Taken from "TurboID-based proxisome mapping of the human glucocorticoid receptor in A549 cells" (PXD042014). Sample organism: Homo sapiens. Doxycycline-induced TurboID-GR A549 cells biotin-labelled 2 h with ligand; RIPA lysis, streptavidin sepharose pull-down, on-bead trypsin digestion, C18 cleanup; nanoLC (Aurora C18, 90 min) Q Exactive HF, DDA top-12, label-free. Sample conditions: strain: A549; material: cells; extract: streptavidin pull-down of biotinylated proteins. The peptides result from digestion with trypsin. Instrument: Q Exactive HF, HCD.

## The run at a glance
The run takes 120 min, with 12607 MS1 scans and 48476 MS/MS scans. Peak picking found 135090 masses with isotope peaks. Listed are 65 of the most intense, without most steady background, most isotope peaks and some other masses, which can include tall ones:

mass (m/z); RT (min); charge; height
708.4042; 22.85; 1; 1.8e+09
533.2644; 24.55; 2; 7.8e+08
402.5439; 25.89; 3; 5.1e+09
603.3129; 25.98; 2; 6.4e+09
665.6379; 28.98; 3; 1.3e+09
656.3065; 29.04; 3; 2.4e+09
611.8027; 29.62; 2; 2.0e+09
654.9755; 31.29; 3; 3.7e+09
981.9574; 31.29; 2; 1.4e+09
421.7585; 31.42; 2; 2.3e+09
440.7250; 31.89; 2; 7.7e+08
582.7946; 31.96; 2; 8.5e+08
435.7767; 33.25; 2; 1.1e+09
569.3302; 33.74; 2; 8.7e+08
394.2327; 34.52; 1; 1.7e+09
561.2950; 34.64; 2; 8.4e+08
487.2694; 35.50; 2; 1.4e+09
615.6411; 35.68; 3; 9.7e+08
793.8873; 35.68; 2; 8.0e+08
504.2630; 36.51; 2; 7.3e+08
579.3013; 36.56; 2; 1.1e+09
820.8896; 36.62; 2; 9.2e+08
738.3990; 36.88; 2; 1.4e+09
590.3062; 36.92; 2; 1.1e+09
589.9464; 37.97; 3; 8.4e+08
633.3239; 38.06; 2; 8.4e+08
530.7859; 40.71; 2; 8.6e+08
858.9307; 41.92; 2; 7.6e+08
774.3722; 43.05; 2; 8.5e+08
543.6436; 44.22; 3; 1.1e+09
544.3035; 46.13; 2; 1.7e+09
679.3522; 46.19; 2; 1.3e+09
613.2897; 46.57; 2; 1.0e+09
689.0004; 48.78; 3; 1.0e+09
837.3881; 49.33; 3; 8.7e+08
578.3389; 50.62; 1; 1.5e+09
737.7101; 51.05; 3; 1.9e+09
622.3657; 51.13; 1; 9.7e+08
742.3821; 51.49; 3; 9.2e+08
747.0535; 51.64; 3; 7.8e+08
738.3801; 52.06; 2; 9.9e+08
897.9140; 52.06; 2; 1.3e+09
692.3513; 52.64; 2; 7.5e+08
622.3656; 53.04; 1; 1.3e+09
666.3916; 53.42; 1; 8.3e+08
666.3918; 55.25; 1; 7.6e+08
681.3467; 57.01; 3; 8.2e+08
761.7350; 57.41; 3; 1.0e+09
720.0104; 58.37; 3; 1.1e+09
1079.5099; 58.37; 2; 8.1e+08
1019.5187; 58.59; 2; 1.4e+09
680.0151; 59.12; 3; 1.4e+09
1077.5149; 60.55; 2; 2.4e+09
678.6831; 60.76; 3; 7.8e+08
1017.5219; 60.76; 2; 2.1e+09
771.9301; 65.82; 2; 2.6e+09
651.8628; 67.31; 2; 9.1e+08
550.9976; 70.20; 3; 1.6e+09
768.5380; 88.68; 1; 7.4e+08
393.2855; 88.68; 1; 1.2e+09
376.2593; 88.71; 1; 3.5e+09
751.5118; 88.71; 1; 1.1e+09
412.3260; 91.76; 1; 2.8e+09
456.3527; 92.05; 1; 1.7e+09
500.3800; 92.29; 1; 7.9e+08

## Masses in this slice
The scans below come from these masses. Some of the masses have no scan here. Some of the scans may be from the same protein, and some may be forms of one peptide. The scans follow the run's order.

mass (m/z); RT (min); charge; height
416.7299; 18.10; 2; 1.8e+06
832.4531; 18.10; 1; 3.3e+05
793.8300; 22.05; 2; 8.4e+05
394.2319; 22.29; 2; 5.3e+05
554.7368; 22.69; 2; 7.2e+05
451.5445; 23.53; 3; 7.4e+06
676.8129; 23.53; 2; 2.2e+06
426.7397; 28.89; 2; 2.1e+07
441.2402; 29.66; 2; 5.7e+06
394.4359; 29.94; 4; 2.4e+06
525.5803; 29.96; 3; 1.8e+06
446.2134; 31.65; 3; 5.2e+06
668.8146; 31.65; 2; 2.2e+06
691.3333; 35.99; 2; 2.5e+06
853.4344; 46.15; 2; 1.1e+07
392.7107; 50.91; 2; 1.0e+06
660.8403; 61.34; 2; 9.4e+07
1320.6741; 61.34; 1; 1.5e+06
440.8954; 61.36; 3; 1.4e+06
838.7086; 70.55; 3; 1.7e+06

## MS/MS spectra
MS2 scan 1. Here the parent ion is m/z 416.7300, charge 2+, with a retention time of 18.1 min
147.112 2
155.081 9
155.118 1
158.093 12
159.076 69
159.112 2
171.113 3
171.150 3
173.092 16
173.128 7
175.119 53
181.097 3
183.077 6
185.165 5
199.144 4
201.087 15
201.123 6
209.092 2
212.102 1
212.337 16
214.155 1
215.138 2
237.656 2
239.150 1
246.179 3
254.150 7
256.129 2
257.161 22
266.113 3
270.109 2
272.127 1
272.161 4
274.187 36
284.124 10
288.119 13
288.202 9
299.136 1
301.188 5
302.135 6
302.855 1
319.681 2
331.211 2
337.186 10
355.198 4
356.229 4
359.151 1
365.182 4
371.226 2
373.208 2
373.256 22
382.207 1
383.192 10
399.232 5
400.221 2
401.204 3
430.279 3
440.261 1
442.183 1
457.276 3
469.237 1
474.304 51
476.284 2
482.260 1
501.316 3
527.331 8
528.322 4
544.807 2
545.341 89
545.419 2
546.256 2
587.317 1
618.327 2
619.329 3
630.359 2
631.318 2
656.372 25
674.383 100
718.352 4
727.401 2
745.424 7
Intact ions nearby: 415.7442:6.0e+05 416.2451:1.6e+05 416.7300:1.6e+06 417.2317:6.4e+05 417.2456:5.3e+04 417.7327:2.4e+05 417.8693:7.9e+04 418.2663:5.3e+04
Leading candidate: SAEITGVR, near certain
Fragment matches:
- 674.38: y6
- 545.34: y5
- 159.08: b2
- 175.12: y1
- 274.19: y2
- 656.37: y6-H2O
- 257.16: y2-NH3
- 173.09: AE-CO internal
- 201.09: AE internal
- 288.12: b3
- 158.09: y1-NH3
- 383.19: b4-H2O
- 527.33: y5-H2O
- 254.15: ITG-H2O internal
- 745.42: y7
- 183.08: AE-H2O internal
- 272.16: ITG internal
- 401.20: b4
- 331.21: y3
- 270.11: b3-H2O
- 373.21: a4
- 215.14: IT internal

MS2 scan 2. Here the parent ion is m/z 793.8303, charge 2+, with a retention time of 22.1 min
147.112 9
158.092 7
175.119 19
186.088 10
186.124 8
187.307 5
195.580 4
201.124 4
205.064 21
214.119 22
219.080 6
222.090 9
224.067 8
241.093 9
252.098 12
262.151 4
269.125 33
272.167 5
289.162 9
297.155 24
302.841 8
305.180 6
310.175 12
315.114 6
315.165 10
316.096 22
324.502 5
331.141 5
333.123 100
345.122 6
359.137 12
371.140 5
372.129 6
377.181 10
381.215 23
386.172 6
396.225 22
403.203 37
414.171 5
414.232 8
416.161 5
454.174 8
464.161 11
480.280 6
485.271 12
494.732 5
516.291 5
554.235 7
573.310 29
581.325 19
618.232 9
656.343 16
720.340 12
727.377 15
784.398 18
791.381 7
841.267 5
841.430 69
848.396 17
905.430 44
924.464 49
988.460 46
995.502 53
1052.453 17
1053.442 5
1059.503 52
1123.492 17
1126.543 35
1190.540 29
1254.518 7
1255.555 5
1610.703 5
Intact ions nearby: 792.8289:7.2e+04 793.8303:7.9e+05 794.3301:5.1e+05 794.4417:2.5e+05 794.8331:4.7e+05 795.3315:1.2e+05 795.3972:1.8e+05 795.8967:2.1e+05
Leading candidate: M[+15.9949]GQMAM[+31.9898]GGAMGINNR, likely; or M[+15.9949]GQMAMGGAM[+31.9898]GINNR, long shot
These differ only in where the modification sits.
Fragment matches, taking the likeliest candidate:
- 333.12: b3
- 403.20: y3
- 269.13: b3-CH4SO
- 573.31: y5
- 316.10: b3-NH3
- 205.06: b2
- 175.12: y1
- 1123.49: y11
- 1052.45: y10
- 464.16: b4
- 186.09: GGA internal
- 289.16: y2
- 1254.52: y12
- 158.09: y1-NH3
- 386.17: y3-NH3
- 315.11: b3-H2O
- 516.29: y4
- 331.14: QMA internal

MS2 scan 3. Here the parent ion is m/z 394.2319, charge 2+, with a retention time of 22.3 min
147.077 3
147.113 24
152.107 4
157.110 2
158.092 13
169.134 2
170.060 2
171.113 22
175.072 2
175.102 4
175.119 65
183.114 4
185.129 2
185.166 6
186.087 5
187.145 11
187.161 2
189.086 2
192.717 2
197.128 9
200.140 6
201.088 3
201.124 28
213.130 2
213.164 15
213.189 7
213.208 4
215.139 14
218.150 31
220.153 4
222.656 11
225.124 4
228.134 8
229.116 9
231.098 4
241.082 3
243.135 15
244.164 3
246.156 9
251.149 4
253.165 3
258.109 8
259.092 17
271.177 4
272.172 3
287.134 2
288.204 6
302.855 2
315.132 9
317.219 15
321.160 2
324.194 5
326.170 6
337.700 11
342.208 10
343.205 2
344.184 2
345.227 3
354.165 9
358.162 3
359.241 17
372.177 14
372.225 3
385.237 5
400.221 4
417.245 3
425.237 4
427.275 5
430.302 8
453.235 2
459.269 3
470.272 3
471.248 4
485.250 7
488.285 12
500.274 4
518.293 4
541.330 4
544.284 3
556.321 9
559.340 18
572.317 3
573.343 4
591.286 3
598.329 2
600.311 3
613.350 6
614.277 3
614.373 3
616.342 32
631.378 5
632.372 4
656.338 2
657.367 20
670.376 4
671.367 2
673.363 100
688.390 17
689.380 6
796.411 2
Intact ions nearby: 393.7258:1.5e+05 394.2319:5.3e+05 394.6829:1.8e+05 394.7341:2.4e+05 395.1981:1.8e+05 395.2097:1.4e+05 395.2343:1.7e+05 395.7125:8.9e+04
Leading candidate: VEELVAK, near certain
Fragment matches:
- 218.15: y2
- 201.12: a2
- 147.11: y1
- 559.34: y5
- 688.39: y6
- 317.22: y3
- 229.12: b2
- 430.30: y4
- 200.14: y2-H2O
- 471.25: b4
- 670.38: y6-H2O
- 541.33: y5-H2O
- 358.16: b3
- 453.24: b4-H2O
- 671.37: y6-NH3

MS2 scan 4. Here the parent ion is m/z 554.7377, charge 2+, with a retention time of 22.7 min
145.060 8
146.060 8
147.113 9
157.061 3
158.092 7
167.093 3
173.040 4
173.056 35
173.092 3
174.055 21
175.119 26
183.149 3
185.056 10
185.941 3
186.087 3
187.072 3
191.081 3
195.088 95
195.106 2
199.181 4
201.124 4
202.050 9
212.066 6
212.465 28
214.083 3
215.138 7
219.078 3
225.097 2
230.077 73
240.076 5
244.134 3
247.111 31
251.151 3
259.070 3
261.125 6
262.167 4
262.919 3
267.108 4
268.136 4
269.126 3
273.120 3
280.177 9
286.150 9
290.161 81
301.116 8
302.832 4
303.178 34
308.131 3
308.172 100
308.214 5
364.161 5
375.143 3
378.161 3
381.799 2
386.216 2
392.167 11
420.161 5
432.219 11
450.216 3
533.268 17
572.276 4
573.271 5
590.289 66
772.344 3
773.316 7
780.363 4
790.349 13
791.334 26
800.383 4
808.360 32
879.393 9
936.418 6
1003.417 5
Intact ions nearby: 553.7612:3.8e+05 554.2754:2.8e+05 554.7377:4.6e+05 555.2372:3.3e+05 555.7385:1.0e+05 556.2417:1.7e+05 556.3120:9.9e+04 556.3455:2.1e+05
Leading candidate: DGGAW[+31.9898]GTEQR, very likely
Fragment matches:
- 230.08: b3
- 590.29: y5
- 173.06: b2
- 303.18: y2
- 808.36: y6
- 175.12: y1
- 791.33: y6-NH3
- 533.27: y4
- 790.35: y6-H2O
- 432.22: y3
- 286.15: y2-NH3
- 879.39: y7
- 145.06: a2
- 301.12: b4
- 158.09: y1-NH3
- 936.42: y8
- 212.07: b3-H2O
- 572.28: y5-H2O
- 186.09: GGA internal
- 273.12: a4

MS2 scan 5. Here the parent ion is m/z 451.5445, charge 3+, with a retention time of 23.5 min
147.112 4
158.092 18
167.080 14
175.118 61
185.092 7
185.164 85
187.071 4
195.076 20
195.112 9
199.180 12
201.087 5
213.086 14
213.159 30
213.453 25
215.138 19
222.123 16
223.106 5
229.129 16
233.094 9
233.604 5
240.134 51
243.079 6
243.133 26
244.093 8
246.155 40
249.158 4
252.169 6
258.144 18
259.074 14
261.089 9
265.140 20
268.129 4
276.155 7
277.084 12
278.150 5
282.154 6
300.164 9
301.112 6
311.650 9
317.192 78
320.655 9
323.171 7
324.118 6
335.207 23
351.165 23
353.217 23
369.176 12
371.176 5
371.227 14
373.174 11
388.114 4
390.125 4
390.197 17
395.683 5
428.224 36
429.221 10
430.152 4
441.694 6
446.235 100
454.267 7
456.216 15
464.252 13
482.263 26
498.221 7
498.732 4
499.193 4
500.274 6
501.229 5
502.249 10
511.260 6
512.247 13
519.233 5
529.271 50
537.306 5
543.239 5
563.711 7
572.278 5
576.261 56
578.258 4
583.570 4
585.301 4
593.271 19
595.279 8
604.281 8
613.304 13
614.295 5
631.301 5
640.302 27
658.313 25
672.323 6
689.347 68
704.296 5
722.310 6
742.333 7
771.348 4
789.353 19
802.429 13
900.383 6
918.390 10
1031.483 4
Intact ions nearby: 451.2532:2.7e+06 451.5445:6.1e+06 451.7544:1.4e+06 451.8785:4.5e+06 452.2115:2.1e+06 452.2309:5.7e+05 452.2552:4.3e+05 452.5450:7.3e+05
Leading candidate: EKLEMEM[+15.9949]EAAR, near certain
Fragment matches:
- 446.24: y4
- 317.19: y3
- 175.12: y1
- 240.13: b2-H2O
- 529.27: y5-CH4SO
- 246.16: y2
- 428.22: y4-H2O
- 482.26: b4-H2O
- 658.31: y6-CH4SO
- 353.22: b3-H2O
- 789.35: y7-CH4SO
- 593.27: y5
- 158.09: y1-NH3
- 258.14: b2
- 229.13: y2-NH3
- 371.23: b3
- 613.30: b5-H2O
- 918.39: y8-CH4SO
- 300.16: y3-NH3
- 722.31: y6
- 500.27: b4
- 704.30: y6-H2O
- 1031.48: y9-CH4SO

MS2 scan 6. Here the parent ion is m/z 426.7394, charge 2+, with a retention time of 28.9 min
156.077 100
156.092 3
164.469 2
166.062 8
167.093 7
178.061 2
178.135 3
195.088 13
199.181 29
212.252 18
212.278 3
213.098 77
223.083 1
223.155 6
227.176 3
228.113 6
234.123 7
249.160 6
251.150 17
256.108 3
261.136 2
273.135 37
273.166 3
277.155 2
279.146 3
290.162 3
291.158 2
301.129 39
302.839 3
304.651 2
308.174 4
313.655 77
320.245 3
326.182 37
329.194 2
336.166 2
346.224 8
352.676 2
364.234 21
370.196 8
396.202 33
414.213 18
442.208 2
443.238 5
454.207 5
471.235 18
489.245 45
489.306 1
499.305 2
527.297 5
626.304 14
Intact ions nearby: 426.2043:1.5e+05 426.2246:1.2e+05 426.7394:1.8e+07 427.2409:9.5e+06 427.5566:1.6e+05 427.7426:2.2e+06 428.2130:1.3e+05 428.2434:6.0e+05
Leading candidate: LHLNNNK, toss-up; or LHINNNK, toss-up
Mass alone cannot separate the I and L versions.
Fragment matches, taking the likeliest candidate:
- 489.25: y4
- 364.23: b3
- 251.15: b2
- 346.22: b3-H2O
- 370.20: y6++
- 223.16: a2

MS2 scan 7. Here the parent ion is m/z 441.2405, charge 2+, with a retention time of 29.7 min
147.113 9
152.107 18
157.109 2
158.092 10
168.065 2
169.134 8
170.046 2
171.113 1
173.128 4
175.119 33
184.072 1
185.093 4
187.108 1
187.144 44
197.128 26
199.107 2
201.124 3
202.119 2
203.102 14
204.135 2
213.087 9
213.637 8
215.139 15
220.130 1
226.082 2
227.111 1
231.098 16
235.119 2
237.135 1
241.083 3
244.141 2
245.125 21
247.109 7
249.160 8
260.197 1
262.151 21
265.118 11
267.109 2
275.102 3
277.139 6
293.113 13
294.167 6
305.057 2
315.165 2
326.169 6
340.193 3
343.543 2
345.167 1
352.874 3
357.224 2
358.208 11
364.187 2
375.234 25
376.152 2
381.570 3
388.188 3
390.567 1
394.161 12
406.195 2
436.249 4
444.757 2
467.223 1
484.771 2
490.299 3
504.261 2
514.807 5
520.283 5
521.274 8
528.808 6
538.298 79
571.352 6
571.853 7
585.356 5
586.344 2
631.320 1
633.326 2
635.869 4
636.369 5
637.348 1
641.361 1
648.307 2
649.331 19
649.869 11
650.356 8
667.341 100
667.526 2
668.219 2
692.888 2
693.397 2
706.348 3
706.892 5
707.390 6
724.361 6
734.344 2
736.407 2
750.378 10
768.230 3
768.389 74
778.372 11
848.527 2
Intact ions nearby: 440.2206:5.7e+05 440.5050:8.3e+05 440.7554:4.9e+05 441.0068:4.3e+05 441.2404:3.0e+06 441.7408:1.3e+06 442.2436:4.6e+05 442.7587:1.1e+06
Leading candidate: LTEYLSR, near certain
Fragment matches:
- 667.34: y5
- 538.30: y4
- 768.39: y6
- 187.14: a2
- 175.12: y1
- 197.13: b2-H2O
- 375.23: y3
- 262.15: y2
- 245.13: y2-NH3
- 649.33: y5-H2O
- 231.10: TE internal
- 215.14: b2
- 203.10: TE-CO internal
- 293.11: EY internal
- 394.16: TEY internal
- 358.21: y3-NH3
- 265.12: EY-CO internal
- 158.09: y1-NH3
- 750.38: y6-H2O
- 213.09: TE-H2O internal
- 521.27: y4-NH3
- 326.17: b3-H2O
- 520.28: y4-H2O
- 173.13: LS-CO internal
- 201.12: LS internal
- 275.10: EY-H2O internal
- 388.19: EYL-H2O internal
- 244.14: y2-H2O
- 376.15: TEY-H2O internal
- 357.22: y3-H2O
- 364.19: YLS internal
- 406.20: EYL internal
- 157.11: y1-H2O

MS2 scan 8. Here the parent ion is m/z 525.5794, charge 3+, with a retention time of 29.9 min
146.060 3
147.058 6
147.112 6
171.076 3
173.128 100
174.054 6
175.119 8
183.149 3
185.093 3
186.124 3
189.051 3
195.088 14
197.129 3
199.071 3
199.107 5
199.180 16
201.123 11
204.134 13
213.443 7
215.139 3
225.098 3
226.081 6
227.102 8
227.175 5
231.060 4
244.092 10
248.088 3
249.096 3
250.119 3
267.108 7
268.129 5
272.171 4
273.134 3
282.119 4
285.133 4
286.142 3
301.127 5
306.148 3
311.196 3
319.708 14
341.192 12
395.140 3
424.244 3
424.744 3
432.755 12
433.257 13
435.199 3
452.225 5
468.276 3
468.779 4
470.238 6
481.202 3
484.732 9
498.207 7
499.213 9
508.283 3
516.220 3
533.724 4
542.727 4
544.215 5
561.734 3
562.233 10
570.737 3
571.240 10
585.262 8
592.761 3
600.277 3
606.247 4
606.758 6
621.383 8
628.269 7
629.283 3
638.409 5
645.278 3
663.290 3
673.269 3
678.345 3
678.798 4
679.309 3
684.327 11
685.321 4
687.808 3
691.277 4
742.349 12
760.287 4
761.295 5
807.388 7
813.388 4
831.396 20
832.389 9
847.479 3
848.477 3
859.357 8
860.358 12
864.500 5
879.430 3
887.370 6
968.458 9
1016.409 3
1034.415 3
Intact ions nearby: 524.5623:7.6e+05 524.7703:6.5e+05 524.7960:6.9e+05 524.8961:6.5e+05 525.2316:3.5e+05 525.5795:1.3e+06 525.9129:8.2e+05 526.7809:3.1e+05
Leading candidate: SLENYHFVDEHGK, near certain
Fragment matches:
- 173.13: a2
- 831.40: y7
- 204.13: y2
- 341.19: y3
- 201.12: b2
- 684.33: y6
- 484.73: y8++
- 968.46: y8
- 585.26: y5
- 147.11: y1
- 470.24: y4
- 544.22: ENYH internal
- 452.23: y4-H2O
- 678.80: y11-H2O++
- 813.39: y7-H2O
- 687.81: y11++
- 481.20: VDEH internal
- 186.12: y2-H2O

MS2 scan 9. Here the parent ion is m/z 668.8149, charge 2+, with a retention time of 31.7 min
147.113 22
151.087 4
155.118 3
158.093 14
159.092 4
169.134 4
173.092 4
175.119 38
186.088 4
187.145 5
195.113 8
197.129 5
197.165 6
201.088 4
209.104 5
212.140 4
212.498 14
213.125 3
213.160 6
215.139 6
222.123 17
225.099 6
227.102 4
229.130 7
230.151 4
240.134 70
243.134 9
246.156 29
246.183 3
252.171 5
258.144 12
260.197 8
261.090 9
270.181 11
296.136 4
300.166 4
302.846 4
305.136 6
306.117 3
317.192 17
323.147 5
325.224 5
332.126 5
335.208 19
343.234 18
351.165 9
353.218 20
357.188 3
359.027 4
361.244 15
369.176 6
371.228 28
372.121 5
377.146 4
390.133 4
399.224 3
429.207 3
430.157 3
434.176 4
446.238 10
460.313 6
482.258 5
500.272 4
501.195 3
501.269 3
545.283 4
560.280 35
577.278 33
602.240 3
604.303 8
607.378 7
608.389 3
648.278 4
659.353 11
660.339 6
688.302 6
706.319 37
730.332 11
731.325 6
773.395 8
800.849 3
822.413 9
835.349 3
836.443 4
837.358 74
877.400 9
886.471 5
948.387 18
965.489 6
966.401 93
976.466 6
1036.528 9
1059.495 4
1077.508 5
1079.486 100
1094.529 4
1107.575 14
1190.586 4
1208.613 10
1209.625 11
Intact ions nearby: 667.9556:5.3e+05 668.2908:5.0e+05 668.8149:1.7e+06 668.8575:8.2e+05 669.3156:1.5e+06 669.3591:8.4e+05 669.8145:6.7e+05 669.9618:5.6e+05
Against scan 5, the neutral mass is about 16.00 Da lighter. Shared peaks include that scan's b2, b3, b4, y1, y2, y3 and y4. Moved by the same mass: that scan's y5 to 577.28, y6 to 706.32.
Leading candidate: EKLEMEMEAAR, near certain
Fragment matches:
- 1079.49: y9
- 966.40: y8
- 837.36: y7
- 240.13: b2-H2O
- 175.12: y1
- 706.32: y6
- 577.28: y5
- 246.16: y2
- 371.23: b3
- 353.22: b3-H2O
- 343.23: a3
- 948.39: y8-H2O
- 317.19: y3
- 158.09: y1-NH3
- 258.14: b2
- 446.24: y4
- 243.13: LE internal
- 261.09: EM internal
- 229.13: y2-NH3
- 688.30: y6-H2O
- 215.14: LE-CO internal
- 332.13: MEA internal
- 372.12: EME-H2O internal
- 482.26: b4-H2O
- 390.13: EME internal
- 230.15: a2
- 500.27: b4
- 201.09: EA internal
- 173.09: EA-CO internal
- 300.17: y3-NH3
- 429.21: y4-NH3

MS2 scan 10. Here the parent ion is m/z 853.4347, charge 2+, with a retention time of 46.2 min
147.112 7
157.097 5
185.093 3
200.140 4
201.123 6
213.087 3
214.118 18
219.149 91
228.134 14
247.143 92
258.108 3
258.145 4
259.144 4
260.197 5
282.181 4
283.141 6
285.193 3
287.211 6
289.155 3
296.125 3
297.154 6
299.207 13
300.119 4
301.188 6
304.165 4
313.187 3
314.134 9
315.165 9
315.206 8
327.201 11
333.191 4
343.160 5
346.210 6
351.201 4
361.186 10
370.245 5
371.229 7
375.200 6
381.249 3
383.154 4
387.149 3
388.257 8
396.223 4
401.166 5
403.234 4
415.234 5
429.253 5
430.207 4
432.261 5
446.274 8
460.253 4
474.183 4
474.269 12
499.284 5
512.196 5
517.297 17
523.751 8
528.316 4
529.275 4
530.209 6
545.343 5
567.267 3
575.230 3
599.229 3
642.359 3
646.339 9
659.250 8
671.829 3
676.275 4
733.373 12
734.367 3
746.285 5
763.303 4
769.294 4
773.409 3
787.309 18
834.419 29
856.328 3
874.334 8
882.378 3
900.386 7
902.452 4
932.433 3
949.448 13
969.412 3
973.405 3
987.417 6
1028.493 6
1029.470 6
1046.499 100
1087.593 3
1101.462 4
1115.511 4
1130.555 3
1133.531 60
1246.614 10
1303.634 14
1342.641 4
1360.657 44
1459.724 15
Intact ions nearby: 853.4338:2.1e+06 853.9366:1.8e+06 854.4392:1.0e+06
Leading candidate: VFVGGLSPDTSEEQIK, near certain
Fragment matches:
- 1046.50: y9
- 247.14: b2
- 219.15: a2
- 1133.53: y10
- 1360.66: y13
- 834.42: y7
- 214.12: VGG internal
- 517.30: y4
- 1459.72: y14
- 1303.63: y12
- 228.13: GGL internal
- 949.45: y8
- 733.37: y6
- 327.20: VGGL internal
- 361.19: FVGG internal
- 1246.61: y11
- 646.34: y5
- 314.13: PDT internal
- 315.17: GGLS internal
- 659.25: PDTSEE internal
- 523.75: y9++
- 388.26: y3
- 147.11: y1
- 371.23: y3-NH3
- 530.21: PDTSE internal
- 346.21: b3
- 1028.49: y9-H2O
- 1029.47: y9-NH3
- 201.12: LS internal
- 370.25: y3-H2O
- 260.20: y2
- 499.28: y4-H2O
- 432.26: a5
- 157.10: VG internal
- 401.17: SPDT internal
- 1115.51: y10-H2O
- 304.17: FVG internal
- 258.15: GLS internal
- 460.25: b5
- 474.18: SEEQ internal
- 403.23: b4
- 300.12: SPD internal
- 1342.64: y13-H2O
- 387.15: EEQ internal
- 258.11: EQ internal
- 213.09: PD internal
- 567.27: y10++
- 642.36: b7-H2O
- 185.09: SP internal
- 296.13: PDT-H2O internal
- 671.83: y13-H2O++

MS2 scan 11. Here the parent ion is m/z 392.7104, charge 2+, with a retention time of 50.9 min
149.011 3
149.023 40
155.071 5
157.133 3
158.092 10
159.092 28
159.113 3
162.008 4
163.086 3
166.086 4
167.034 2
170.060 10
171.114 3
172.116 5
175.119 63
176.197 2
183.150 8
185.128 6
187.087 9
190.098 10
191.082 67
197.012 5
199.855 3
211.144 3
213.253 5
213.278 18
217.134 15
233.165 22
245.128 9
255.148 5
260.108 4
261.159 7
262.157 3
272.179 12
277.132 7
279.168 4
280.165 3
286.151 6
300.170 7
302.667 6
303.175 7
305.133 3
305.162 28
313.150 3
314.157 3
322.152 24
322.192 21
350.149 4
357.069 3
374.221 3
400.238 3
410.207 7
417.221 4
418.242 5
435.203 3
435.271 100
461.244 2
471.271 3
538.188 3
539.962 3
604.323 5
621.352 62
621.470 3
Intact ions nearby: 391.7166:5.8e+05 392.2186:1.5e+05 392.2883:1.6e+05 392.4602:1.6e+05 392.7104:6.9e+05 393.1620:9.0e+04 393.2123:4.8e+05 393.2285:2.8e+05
Leading candidate: CLPAPQR, very likely
Fragment matches:
- 175.12: y1
- 158.09: y1-NH3
- 303.18: y2
- 286.15: y2-NH3
- 400.24: y3
- 314.16: b3
- 471.27: y4

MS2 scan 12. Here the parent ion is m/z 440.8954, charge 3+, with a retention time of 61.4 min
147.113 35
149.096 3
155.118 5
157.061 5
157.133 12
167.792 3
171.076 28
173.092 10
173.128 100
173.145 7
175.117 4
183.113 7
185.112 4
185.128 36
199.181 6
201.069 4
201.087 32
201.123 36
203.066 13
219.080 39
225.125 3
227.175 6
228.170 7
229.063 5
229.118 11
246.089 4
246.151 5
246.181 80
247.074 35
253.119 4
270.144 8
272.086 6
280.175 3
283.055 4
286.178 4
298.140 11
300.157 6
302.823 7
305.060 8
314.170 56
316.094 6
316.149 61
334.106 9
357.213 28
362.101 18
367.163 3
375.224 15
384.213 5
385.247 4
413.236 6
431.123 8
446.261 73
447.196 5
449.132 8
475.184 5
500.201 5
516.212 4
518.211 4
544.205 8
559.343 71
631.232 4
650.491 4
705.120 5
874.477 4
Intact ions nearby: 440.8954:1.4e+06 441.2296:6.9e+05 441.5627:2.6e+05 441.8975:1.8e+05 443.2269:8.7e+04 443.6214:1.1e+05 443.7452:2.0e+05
Leading candidate: SLDMDSIIAEVK, near certain
Fragment matches:
- 173.13: a2
- 246.18: y2
- 446.26: y4
- 559.34: y5
- 316.15: b3
- 314.17: IAE internal
- 219.08: DM-CO internal
- 185.13: IA internal
- 201.12: b2
- 247.07: DM internal
- 147.11: y1
- 201.09: AE internal
- 357.21: y3-H2O
- 362.10: DMD internal
- 375.22: y3
- 203.07: DS internal
- 157.13: IA-CO internal
- 298.14: b3-H2O
- 229.12: LD internal
- 173.09: AE-CO internal
- 334.11: MDS internal
- 449.13: DMDS internal
- 544.21: b5-H2O
- 228.17: y2-H2O
- 183.11: b2-H2O
- 300.16: AEV internal
- 316.09: MDS-H2O internal
- 413.24: IAEV internal
- 199.18: II-CO internal
- 227.18: II internal
- 475.18: LDMD internal
- 385.25: SIIA internal
- 631.23: b6-H2O
- 280.18: y5++

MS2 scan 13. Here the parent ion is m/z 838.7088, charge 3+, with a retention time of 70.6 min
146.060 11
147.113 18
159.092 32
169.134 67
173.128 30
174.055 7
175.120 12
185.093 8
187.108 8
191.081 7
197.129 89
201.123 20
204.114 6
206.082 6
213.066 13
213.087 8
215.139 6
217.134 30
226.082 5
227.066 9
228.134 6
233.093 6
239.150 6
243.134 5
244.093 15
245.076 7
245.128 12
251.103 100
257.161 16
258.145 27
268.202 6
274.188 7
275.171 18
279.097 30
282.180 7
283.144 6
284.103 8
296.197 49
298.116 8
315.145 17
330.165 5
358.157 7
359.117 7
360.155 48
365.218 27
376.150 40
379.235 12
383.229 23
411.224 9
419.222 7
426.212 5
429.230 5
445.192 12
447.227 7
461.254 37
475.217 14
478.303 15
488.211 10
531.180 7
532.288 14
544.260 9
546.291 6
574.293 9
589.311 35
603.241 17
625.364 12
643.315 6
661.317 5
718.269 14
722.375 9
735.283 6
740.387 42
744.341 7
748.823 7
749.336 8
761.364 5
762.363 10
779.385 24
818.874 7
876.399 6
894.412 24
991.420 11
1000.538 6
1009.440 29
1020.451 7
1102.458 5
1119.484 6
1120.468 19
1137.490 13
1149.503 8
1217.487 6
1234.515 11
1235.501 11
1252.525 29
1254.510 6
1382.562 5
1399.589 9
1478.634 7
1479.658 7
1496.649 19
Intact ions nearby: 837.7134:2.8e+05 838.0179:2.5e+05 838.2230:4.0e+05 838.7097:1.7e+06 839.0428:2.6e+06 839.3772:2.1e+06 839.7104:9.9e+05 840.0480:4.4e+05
Leading candidate: DYPVVSIEDPFDQDDW[+3.9949]GAWQK, very likely
Fragment matches:
- 251.10: a2
- 197.13: PV internal
- 169.13: PV-CO internal
- 296.20: PVV internal
- 360.16: DPF internal
- 376.15: b3
- 461.25: y3
- 589.31: y5
- 159.09: imm. W
- 279.10: b2
- 217.13: PF-CO internal
- 173.13: SI-CO internal
- 1009.44: y8
- 1252.53: y10
- 258.15: y2-NH3
- 894.41: y7
- 779.39: y6
- 383.23: PVVS internal
- 201.12: SI internal
- 1120.47: y9-NH3
- 1496.65: y12
- 275.17: y2
- 147.11: y1
- 315.15: WQ internal
- 603.24: PFDQD internal
- 257.16: y2-H2O
- 244.09: DQ internal
- 475.22: b4
- 532.29: y4
- 718.27: PFDQDD internal
- 1137.49: y9
- 245.13: PF internal
- 445.19: SIED internal
- 991.42: y8-H2O
- 1235.50: y10-NH3
- 1234.52: y10-H2O
- 488.21: PFDQ internal
- 762.36: y6-NH3
- 227.07: ED-H2O internal
- 1399.59: y11
- 574.29: b5
- 213.09: DP internal
- 187.11: VS internal
- 185.09: DP-CO internal
- 748.82: y12++
- 1020.45: y17++
- 447.23: a4
- 359.12: DQD internal
- 245.08: ED internal
- 1478.63: y12-H2O
- 876.40: y7-H2O
- 546.29: a5
- 643.32: b6-H2O
- 1119.48: y9-H2O
- 215.14: IE-CO internal
- 330.17: SIE internal
- 243.13: IE internal
- 661.32: b6
- 1382.56: y11-NH3

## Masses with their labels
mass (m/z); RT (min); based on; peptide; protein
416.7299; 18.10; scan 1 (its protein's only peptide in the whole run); SAEITGVR; MOCS2 (rests on one peptide)
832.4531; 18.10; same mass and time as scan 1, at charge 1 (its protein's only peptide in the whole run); SAEITGVR; MOCS2 (rests on one peptide)
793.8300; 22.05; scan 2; M[+15.9949]GQMAM[+31.9898]GGAMGINNR (site uncertain); NONO
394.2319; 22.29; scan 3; VEELVAK; ARGLU1 (or a close relative)
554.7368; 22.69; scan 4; DGGAW[+31.9898]GTEQR; LGALS1
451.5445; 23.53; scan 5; EKLEMEM[+15.9949]EAAR; NONO
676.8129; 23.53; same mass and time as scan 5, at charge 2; EKLEMEM[+15.9949]EAAR; NONO
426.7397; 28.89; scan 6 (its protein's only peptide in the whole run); LHLNNNK (only a guess); SLITRK5 (or a close relative), if the peptide is right (rests on one peptide)
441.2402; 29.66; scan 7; LTEYLSR; HNRNPDL
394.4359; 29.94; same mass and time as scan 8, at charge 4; SLENYHFVDEHGK; CLINT1
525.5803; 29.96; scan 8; SLENYHFVDEHGK; CLINT1
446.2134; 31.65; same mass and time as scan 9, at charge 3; EKLEMEMEAAR; NONO
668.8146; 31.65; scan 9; EKLEMEMEAAR; NONO
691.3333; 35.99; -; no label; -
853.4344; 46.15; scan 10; VFVGGLSPDTSEEQIK; HNRNPDL
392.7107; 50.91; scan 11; CLPAPQR; TRIM24
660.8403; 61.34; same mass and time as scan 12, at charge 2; SLDMDSIIAEVK; KRT8 (or a close relative)
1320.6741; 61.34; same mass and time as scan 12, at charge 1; SLDMDSIIAEVK; KRT8 (or a close relative)
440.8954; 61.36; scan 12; SLDMDSIIAEVK; KRT8 (or a close relative)
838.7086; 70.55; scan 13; DYPVVSIEDPFDQDDW[+3.9949]GAWQK; ENO1

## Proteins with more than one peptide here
- Scans 2, 5 and 9: 2 peptides of Non-POU domain-containing octamer-binding protein (NONO, Q15233). These scans cover residues 294-304 and 384-398 of its 471 residues.
- Scans 7 and 10: 2 peptides of Heterogeneous nuclear ribonucleoprotein D-like (HNRNPDL, O14979). These scans cover residues 164-170 and 235-250 of its 420 residues.